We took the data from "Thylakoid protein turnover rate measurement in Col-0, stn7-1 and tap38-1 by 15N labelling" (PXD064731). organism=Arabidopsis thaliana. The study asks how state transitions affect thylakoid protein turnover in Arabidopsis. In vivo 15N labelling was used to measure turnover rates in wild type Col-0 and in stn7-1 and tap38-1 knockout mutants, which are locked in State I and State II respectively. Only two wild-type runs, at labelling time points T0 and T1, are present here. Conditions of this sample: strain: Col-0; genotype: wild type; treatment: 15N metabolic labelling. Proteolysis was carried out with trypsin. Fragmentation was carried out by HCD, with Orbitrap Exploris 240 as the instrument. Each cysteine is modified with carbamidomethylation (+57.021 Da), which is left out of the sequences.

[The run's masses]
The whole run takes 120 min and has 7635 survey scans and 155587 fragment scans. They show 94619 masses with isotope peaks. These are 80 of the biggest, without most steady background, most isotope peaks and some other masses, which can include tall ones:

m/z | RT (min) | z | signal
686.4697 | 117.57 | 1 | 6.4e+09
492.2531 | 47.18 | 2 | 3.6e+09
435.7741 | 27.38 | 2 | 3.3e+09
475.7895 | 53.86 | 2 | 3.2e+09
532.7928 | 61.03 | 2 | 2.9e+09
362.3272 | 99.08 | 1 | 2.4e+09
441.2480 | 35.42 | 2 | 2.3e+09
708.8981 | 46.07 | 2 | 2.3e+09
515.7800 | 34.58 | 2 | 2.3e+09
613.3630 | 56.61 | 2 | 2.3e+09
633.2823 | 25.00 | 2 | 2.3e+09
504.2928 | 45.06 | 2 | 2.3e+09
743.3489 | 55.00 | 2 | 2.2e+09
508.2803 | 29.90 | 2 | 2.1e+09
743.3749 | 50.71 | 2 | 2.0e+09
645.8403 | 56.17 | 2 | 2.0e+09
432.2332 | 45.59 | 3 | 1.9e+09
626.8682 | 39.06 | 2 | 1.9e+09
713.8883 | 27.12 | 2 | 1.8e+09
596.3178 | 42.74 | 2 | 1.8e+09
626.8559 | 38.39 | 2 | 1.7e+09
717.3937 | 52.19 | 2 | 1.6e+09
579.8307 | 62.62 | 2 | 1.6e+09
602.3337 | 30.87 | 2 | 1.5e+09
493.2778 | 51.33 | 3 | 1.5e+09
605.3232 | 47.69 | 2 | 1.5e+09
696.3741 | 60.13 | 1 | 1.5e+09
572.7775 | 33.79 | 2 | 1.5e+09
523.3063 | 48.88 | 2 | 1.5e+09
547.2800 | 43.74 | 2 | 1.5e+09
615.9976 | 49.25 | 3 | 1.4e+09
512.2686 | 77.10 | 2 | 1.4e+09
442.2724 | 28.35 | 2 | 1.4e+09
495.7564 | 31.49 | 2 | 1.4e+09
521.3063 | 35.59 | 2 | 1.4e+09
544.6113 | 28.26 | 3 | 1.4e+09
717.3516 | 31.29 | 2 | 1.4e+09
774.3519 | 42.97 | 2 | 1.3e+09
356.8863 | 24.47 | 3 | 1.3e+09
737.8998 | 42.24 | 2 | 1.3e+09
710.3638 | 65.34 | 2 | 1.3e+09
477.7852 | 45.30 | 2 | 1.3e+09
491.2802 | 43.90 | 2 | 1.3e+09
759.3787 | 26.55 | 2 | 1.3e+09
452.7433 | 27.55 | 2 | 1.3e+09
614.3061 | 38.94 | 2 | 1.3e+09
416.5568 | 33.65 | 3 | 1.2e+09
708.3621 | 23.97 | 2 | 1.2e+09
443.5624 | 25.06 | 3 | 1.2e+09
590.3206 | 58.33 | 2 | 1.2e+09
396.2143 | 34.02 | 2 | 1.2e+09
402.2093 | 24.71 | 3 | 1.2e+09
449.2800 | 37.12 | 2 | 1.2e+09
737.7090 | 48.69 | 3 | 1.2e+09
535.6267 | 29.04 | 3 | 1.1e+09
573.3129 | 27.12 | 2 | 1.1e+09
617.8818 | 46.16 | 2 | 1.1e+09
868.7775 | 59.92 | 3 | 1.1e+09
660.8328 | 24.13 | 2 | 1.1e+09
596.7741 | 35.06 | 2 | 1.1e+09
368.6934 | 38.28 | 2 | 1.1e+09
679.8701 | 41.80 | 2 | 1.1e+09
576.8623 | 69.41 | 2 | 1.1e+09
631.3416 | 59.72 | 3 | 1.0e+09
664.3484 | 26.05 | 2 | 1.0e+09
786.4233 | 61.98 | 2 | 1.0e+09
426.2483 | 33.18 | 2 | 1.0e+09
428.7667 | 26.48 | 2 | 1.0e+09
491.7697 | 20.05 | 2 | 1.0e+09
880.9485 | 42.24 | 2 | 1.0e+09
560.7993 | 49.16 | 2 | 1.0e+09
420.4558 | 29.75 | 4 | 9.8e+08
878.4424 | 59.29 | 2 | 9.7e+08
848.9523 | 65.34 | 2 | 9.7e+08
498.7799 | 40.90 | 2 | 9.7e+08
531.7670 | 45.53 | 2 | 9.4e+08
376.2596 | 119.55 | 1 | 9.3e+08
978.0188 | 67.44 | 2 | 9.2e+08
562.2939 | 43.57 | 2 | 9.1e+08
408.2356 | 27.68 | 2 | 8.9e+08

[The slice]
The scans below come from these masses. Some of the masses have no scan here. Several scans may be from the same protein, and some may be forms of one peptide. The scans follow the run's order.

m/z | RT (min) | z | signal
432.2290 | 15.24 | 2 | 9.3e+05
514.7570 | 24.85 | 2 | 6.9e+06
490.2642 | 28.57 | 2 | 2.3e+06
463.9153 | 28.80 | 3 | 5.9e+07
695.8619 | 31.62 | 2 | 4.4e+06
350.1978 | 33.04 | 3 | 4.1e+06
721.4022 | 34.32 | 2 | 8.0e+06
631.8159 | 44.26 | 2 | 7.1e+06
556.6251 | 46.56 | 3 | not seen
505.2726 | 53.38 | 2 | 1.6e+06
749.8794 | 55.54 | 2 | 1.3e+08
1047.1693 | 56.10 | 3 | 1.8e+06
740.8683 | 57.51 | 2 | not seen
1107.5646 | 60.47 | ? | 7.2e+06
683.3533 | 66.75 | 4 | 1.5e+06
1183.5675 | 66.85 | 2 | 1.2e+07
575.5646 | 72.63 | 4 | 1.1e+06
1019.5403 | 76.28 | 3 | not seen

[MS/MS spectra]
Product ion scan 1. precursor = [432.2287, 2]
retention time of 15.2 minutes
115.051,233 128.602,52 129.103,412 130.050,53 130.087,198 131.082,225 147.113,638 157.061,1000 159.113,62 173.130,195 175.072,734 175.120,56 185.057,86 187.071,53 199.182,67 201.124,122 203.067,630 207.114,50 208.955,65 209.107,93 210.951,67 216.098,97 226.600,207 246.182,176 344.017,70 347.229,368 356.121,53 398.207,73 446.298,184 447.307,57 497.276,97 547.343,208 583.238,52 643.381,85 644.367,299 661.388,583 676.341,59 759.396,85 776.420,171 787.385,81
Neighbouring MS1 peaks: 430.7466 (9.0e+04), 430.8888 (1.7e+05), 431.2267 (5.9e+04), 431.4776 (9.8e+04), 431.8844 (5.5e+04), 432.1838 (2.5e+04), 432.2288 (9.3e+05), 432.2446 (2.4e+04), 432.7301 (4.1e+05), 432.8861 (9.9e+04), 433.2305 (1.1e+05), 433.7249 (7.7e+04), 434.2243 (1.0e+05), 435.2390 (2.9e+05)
Rank 1: SDNTVTVK
Posterior probability: 99%
Source protein: MAR-binding filament-like protein 1 (MFP1, Q9LW85)
Explained peaks:
129.10	y1-H2O
130.09	y1-NH3
147.11	y1
173.13	internal TV-CO
175.07	a2
185.06	b2-H2O
201.12	internal TV
203.07	b2
216.10	internal NT
246.18	y2
347.23	y3
446.30	y4
547.34	y5
643.38	y6-H2O
644.37	y6-NH3
661.39	y6
759.40	y7-NH3
776.42	y7

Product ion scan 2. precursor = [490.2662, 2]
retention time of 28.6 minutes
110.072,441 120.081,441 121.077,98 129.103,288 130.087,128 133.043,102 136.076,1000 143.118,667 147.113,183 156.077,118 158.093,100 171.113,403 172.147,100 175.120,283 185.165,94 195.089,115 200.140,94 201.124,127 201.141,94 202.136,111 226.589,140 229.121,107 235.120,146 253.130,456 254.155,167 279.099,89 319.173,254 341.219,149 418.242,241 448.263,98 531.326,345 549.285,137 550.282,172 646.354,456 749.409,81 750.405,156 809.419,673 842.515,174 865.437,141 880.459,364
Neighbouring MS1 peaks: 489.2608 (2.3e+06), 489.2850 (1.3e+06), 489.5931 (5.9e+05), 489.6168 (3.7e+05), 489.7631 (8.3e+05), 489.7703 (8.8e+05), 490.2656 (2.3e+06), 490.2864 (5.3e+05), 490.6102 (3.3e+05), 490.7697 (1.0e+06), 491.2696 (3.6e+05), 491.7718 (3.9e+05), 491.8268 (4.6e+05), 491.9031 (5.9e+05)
Rank 1: VAYDLVGSR
Posterior probability: 99%
Source protein: Eukaryotic aspartyl protease family protein (F15G16.210, Q9M356)
Explained peaks:
136.08	imm. Y
143.12	a2
158.09	y1-NH3
171.11	b2
175.12	y1
201.12	internal DL-CO
229.12	internal DL
279.10	internal YD
319.17	y3
418.24	y4
531.33	y5
646.35	y6
809.42	y7
880.46	y8

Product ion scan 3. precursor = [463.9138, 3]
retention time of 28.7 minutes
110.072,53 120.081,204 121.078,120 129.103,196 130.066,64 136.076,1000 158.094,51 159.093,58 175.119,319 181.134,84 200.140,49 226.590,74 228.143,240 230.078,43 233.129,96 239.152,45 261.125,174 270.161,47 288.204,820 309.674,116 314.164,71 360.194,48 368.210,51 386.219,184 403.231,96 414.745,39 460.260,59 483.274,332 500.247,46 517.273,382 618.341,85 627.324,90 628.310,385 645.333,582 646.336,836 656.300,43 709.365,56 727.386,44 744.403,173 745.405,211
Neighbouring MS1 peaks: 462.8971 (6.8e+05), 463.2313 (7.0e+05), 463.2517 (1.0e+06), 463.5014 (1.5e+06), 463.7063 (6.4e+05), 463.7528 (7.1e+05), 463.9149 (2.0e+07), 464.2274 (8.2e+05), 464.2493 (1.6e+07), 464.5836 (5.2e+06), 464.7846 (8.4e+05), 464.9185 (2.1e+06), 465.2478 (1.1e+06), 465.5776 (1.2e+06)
Rank 1: KAWPYVQNDLR
Posterior probability: 99%
Source protein: Oxygen-evolving enhancer protein 3-1, chloroplastic (PSBQ1, Q9XFT3) (or a close relative)
Explained peaks:
136.08	imm. Y
158.09	y1-NH3
159.09	imm. W
175.12	y1
200.14	b2
230.08	internal ND
233.13	internal PY-CO
261.13	internal PY
288.20	y2
314.16	y5-H2O(2+)
360.19	internal PYV
368.21	b3-H2O
386.22	b3
403.23	y3
483.27	b4
500.25	y4-NH3
517.27	y4
618.34	a5
627.32	y5-H2O
628.31	y5-NH3
645.33	y5
646.34	b5
744.40	y6
745.41	b6

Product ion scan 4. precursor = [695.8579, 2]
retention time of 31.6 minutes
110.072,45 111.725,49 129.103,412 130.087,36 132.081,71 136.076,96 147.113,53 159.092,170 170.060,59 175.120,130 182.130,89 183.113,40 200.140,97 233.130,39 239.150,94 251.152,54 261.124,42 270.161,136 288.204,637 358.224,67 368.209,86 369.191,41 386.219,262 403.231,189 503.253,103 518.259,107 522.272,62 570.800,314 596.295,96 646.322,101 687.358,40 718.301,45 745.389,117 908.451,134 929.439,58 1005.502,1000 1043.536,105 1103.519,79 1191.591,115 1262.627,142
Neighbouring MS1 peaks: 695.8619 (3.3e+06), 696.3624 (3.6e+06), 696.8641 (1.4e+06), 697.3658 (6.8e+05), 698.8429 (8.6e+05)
Against scan 3, this peptide measures about 0.98 Da heavier. Recurring here: that scan's b2, b3, y1, y2 and y3. Shifted by that mass: that scan's y4 to 518.26, y5 to 646.32.
Rank 1: KAWPYVQN(deam)DLR
Posterior probability: 98%
Source protein: Oxygen-evolving enhancer protein 3-1, chloroplastic (PSBQ1, Q9XFT3) (or a close relative)
Explained peaks:
136.08	imm. Y
159.09	imm. W
175.12	y1
182.13	b2-H2O
183.11	b2-NH3
200.14	b2
233.13	internal PY-CO
261.12	internal PY
288.20	y2
358.22	a3
368.21	b3-H2O
369.19	b3-NH3
386.22	b3
403.23	y3
503.25	y8(2+)
518.26	y4
596.30	y9(2+)
646.32	y5
718.30	internal PYVQN(deam)D
908.45	y7
1005.50	y8
1103.52	b9
1191.59	y9
1262.63	y10

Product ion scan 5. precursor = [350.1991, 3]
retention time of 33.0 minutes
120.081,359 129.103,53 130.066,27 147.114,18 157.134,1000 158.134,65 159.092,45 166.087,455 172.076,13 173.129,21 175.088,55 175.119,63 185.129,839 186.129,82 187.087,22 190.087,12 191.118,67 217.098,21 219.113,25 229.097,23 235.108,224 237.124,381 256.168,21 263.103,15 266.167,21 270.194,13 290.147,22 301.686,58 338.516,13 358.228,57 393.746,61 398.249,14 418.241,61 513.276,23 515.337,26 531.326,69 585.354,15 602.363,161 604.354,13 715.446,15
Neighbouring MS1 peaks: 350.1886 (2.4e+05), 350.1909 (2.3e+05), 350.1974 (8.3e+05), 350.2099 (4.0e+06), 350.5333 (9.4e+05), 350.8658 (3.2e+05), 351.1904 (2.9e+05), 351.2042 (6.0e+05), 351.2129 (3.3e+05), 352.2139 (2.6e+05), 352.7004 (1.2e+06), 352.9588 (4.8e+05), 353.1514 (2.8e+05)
Rank 1: DFALALKDR
Posterior probability: 99%
Source protein: Oxygen-evolving enhancer protein 3-1, chloroplastic (PSBQ1, Q9XFT3)
Explained peaks:
120.08	imm. F
175.12	y1
235.11	a2
256.17	internal ALA
263.10	b2
266.17	y4(2+)
290.15	y2
301.69	y5(2+)
358.23	y6(2+)
393.75	y7(2+)
418.24	y3
531.33	y4
602.36	y5
715.45	y6

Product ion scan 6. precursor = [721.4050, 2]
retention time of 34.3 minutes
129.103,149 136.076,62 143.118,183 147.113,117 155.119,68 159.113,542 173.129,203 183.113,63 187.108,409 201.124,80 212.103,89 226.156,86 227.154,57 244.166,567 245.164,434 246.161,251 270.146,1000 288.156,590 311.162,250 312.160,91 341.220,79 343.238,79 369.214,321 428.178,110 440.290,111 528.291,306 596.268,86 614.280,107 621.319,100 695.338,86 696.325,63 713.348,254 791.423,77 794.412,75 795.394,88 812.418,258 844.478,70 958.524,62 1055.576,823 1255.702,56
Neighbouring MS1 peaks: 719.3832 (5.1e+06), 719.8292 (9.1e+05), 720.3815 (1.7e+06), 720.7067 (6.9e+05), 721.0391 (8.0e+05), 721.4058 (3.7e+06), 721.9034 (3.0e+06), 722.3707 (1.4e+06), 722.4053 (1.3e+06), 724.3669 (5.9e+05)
Rank 1: SVTVPNSESVVVPK
Posterior probability: 99%
Source protein: Protein TIC 21, chloroplastic (TIC21, Q9SHU7)
Explained peaks:
129.10	y1-H2O
147.11	y1
159.11	a2
173.13	internal VT-CO
183.11	internal VT-H2O
187.11	b2
201.12	internal VT
212.10	internal PN
226.16	y2-H2O
244.17	y2
270.15	b3-H2O
288.16	b3
343.24	y3
369.21	b4-H2O
428.18	internal PNSE
528.29	y10(2+)
614.28	internal PNSESV
844.48	y8
958.52	y9
1055.58	y10
1255.70	y12

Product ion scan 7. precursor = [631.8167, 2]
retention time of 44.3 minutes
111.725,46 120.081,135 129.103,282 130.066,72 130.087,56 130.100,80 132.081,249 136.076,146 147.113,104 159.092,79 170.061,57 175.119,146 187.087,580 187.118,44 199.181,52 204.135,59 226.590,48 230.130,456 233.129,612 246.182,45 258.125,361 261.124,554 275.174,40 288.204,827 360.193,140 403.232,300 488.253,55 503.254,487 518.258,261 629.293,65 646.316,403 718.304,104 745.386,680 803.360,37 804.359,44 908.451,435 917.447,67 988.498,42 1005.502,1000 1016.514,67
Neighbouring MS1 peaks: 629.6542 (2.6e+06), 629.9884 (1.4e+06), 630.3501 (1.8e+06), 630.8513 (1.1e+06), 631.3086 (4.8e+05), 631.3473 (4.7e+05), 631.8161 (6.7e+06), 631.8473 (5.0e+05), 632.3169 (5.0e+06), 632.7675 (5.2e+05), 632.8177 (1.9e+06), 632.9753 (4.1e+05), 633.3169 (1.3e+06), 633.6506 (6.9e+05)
Relative to scan 4, the neutral mass is about 128.08 Da lighter. The peaks in common include that scan's y1, y2, y3, y4, y5, y7, y8 and y8(2+).
Rank 1: AWPYVQN(deam)DLR
Posterior probability: 98%
Source protein: Oxygen-evolving enhancer protein 3-1, chloroplastic (PSBQ1, Q9XFT3) (or a close relative)
Explained peaks:
136.08	imm. Y
159.09	imm. W
175.12	y1
230.13	a2
233.13	internal PY-CO
258.13	b2
261.12	internal PY
288.20	y2
360.19	internal PYV
403.23	y3
488.25	internal PYVQ
503.25	y8(2+)
518.26	y4
629.29	y5-NH3
646.32	y5
718.30	internal PYVQN(deam)D
745.39	y6
908.45	y7
1005.50	y8

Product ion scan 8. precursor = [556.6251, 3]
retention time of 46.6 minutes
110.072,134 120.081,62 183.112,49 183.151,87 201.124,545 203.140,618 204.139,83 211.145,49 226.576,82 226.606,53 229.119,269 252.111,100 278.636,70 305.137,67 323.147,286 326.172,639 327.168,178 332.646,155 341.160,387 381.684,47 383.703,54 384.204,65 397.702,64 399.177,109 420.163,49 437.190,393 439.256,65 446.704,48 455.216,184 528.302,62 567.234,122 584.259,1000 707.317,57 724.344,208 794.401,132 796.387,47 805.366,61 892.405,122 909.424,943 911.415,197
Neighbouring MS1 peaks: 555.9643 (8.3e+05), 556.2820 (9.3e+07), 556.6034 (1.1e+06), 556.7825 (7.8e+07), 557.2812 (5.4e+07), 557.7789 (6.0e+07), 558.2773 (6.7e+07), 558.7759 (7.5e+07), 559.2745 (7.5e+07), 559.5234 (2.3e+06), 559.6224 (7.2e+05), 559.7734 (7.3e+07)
Rank 1: none found

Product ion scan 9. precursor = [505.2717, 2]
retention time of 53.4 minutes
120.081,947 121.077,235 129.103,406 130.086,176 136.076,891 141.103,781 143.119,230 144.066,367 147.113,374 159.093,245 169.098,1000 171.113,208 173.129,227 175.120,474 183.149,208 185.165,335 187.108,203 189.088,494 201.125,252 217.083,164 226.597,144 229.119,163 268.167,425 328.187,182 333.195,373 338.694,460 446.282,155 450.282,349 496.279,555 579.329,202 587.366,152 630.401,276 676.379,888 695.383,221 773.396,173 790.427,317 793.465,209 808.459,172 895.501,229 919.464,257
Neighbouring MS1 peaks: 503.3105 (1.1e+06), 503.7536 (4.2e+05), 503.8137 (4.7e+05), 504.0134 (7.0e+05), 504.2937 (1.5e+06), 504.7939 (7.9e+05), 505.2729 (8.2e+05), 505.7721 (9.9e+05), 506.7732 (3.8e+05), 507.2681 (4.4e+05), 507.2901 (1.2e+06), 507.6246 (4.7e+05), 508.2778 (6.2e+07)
Rank 1: DTYALLWK
Posterior probability: 99%
Source protein: Retinal-binding protein (TOPTELOMERE.1, F4K7W6)
Explained peaks:
129.10	y1-H2O
130.09	y1-NH3
136.08	imm. Y
147.11	y1
159.09	imm. W
189.09	a2
217.08	b2
333.20	y2
446.28	y3
630.40	y5
793.47	y6

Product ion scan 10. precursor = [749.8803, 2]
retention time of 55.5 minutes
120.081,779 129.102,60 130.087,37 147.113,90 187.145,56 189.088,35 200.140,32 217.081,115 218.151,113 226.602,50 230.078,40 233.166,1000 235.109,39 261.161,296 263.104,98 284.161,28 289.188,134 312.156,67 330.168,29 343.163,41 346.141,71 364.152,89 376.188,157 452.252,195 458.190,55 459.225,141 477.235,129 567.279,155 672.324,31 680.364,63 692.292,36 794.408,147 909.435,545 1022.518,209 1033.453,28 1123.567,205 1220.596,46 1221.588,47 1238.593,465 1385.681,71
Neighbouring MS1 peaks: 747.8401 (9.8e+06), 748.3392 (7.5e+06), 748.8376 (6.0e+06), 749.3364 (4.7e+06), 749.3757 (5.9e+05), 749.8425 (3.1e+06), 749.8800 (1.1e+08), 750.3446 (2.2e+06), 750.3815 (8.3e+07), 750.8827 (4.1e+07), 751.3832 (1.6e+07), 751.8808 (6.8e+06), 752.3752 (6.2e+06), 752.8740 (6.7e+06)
Rank 1: LFDTIDNLDYAAK
Posterior probability: 99%
Source protein: Oxygen-evolving enhancer protein 3-1, chloroplastic (PSBQ1, Q9XFT3)
Explained peaks:
120.08	imm. F
129.10	y1-H2O
130.09	y1-NH3
147.11	y1
189.09	internal DT-CO
200.14	y2-H2O
217.08	internal DT
218.15	y2
230.08	internal DN
233.17	a2
235.11	internal YA
261.16	b2
263.10	internal FD
289.19	y3
312.16	internal DTI-H2O
330.17	internal DTI
343.16	internal IDN
346.14	internal FDT-H2O
364.15	internal FDT
376.19	b3
452.25	y4
458.19	internal DNLD
459.23	b4-H2O
477.24	b4
567.28	y5
680.36	y6
794.41	y7
909.44	y8
1022.52	y9
1123.57	y10
1238.59	y11

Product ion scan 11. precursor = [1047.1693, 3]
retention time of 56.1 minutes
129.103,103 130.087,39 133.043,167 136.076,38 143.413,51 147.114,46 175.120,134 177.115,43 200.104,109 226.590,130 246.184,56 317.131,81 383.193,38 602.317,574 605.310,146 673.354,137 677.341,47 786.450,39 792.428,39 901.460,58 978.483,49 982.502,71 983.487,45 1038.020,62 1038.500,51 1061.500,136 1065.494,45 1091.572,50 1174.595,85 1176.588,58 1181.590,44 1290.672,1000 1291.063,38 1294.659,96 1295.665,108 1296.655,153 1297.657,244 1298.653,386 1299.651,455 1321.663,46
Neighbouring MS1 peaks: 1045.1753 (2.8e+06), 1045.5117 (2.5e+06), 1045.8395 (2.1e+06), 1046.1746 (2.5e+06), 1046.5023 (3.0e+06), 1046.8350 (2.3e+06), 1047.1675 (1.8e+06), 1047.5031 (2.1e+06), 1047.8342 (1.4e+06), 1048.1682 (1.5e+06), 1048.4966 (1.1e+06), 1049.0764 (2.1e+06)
Rank 1: unassigned

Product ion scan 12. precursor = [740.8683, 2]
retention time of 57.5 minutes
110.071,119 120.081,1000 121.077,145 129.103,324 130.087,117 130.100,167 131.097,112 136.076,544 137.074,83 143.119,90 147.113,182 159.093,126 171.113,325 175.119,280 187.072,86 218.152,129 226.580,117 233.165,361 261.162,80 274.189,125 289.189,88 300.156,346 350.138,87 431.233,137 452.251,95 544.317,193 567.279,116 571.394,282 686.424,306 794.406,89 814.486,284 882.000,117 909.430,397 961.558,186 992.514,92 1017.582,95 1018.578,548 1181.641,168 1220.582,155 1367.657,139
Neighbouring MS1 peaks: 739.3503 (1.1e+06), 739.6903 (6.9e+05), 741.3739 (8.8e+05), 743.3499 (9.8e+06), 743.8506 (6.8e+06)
Relative to scan 10, the neutral mass is about 18.02 Da lighter. The peaks in common include that scan's b2, y1, y2, y3, y4, y5, y7 and y8. Moved by the same mass: that scan's y11 to 1220.58.
Rank 1: LFD(-h2o)TIDNLDYAAK
Posterior probability: 65%
Alternatives: LFDT(-h2o)IDNLDYAAK (confidence 20%)
Source protein: Oxygen-evolving enhancer protein 3-1, chloroplastic (PSBQ1, Q9XFT3)
Explained peaks under the best match:
120.08	imm. F
129.10	y1-H2O
130.09	y1-NH3
136.08	imm. Y
147.11	y1
218.15	y2
233.17	a2
261.16	b2
289.19	y3
350.14	internal DYA
452.25	y4
567.28	y5
794.41	y7
909.43	y8
1220.58	y11
1367.66	y12

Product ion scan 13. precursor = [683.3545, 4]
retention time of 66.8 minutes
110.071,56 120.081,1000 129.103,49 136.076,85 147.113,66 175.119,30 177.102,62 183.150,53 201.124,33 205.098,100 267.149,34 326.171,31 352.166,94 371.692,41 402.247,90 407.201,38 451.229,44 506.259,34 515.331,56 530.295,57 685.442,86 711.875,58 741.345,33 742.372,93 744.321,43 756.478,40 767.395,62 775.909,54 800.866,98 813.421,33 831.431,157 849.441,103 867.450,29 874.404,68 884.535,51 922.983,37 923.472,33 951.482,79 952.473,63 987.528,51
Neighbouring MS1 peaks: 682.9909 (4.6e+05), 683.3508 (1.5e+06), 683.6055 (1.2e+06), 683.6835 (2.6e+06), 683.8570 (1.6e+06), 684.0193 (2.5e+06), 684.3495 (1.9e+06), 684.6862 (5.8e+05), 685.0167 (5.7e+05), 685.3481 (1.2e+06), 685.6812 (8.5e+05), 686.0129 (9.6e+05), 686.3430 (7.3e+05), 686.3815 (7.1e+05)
Rank 1: VDHVPLGCGHDNEGLFVGAAGLLGLGR
Posterior probability: 90%
Source protein: Eukaryotic aspartyl protease family protein (F15G16.210, Q9M356)
Explained peaks:
110.07	imm. H
120.08	imm. F
175.12	y1
352.17	b3
402.25	y4
451.23	b4
515.33	y5
685.44	y7
744.32	b14(2+)
756.48	y8
800.87	b15(2+)
874.40	b16(2+)
884.54	y10

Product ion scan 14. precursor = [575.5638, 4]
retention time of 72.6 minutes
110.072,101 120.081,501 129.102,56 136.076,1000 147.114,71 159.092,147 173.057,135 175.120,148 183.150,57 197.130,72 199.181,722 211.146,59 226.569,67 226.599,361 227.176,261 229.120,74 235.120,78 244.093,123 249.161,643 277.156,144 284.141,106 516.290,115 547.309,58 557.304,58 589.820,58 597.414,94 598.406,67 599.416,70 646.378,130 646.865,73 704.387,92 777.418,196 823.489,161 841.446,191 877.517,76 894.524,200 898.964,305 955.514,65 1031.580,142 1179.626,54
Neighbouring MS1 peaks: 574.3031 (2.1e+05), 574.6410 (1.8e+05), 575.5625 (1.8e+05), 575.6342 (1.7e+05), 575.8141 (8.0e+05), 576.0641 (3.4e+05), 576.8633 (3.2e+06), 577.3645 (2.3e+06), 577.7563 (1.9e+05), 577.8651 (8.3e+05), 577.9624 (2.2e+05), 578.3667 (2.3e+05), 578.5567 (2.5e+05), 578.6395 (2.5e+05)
Rank 1: IIYIDGAFDLFHAGHVEILR
Posterior probability: 99%
Source protein: Ethanolamine-phosphate cytidylyltransferase (PECT1, Q9ZVI9)
Explained peaks:
110.07	imm. H
120.08	imm. F
136.08	imm. Y
173.06	internal DG
175.12	y1
199.18	a2
227.18	b2
229.12	internal ID
244.09	internal DGA
249.16	internal IY-CO
277.16	internal IY
516.29	y9(2+)
589.82	y10(2+)
646.38	y11(2+)
777.42	y13(2+)
823.49	y7
841.45	y15(2+)
894.52	y8
898.96	y16(2+)
955.51	y17(2+)
1031.58	y9

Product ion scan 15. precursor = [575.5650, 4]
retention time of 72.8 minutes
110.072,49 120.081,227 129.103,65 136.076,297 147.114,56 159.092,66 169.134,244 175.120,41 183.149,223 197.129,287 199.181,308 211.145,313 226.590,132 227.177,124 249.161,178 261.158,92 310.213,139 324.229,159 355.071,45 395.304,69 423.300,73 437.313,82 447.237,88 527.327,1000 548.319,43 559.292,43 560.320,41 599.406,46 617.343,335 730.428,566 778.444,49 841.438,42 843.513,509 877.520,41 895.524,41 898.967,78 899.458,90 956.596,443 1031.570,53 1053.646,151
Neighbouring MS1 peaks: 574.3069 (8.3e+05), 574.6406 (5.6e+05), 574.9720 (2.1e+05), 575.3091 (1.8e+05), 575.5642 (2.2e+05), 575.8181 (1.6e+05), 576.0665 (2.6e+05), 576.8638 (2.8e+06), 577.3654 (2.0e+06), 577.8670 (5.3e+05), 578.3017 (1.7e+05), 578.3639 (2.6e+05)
Same precursor as scan 14 and at about the same time. Recurring here: scan 14's b2, y1, y9, y15(2+) and y16(2+).
Rank 1: IIYIDGAFDLFHAGHVEILR
Posterior probability: 90%
Source protein: Ethanolamine-phosphate cytidylyltransferase (PECT1, Q9ZVI9)
Explained peaks:
110.07	imm. H
120.08	imm. F
136.08	imm. Y
175.12	y1
199.18	a2
227.18	b2
841.44	y15(2+)
898.97	y16(2+)
1031.57	y9

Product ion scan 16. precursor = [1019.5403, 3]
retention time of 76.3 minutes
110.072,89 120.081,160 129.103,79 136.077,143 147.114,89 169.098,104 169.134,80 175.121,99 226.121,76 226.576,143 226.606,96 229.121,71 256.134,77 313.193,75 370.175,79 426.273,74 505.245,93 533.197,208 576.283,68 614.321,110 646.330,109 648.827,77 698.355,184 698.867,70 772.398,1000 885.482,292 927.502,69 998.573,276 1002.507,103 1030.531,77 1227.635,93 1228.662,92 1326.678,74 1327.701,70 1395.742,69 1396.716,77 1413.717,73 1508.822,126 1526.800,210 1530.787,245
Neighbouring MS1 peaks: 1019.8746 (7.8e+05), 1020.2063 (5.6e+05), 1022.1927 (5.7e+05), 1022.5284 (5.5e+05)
Rank 1: VPTVVFHFGGGEVSLPASNYLIPVNTEGR
Posterior probability: 90%
Source protein: Eukaryotic aspartyl protease family protein (F15G16.210, Q9M356)
Explained peaks:
110.07	imm. H
120.08	imm. F
136.08	imm. Y
169.10	internal PA
169.13	a2
175.12	y1
229.12	internal EV
370.18	internal PASN
576.28	y5
614.32	b12(2+)
698.36	b14-H2O(2+)
772.40	y7
885.48	y8
927.50	b8
998.57	y9
1227.64	b12
1326.68	b13
1413.72	b14
1526.80	b15
1530.79	y14

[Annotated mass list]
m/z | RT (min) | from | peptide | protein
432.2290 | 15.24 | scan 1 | SDNTVTVK | MFP1
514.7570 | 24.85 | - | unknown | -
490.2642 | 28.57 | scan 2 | VAYDLVGSR | F15G16.210
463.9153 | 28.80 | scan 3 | KAWPYVQNDLR | PSBQ1 (or a close relative)
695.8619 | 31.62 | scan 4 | KAWPYVQN(deam)DLR | PSBQ1 (or a close relative)
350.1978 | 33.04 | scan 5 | DFALALKDR | PSBQ1
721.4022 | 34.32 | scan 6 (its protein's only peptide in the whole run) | SVTVPNSESVVVPK | TIC21 (rests on one peptide)
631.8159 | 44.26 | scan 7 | AWPYVQN(deam)DLR | PSBQ1 (or a close relative)
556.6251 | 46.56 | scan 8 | unknown | -
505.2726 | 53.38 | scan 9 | DTYALLWK | TOPTELOMERE.1
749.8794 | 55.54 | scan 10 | LFDTIDNLDYAAK | PSBQ1
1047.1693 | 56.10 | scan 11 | unknown | -
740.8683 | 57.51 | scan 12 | LFD(-h2o)TIDNLDYAAK (site uncertain) | PSBQ1
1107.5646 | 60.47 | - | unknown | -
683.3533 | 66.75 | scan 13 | VDHVPLGCGHDNEGLFVGAAGLLGLGR | F15G16.210
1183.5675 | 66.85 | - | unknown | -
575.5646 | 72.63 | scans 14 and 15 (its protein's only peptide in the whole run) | IIYIDGAFDLFHAGHVEILR | PECT1 (rests on one peptide)
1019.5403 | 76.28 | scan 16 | VPTVVFHFGGGEVSLPASNYLIPVNTEGR | F15G16.210

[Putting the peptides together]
- Scans 2, 13 and 16: 3 peptides of Eukaryotic aspartyl protease family protein (F15G16.210, Q9M356). These scans cover residues 240-266, 414-442 and 467-475 of its 483 residues.
- Scans 3, 4, 5, 7, 10 and 12: 4 peptides of Oxygen-evolving enhancer protein 3-1, chloroplastic (PSBQ1, Q9XFT3). These scans cover residues 104-112, 144-154 and 186-198 of its 224 residues. 2 of the peptides could also come from a close relative.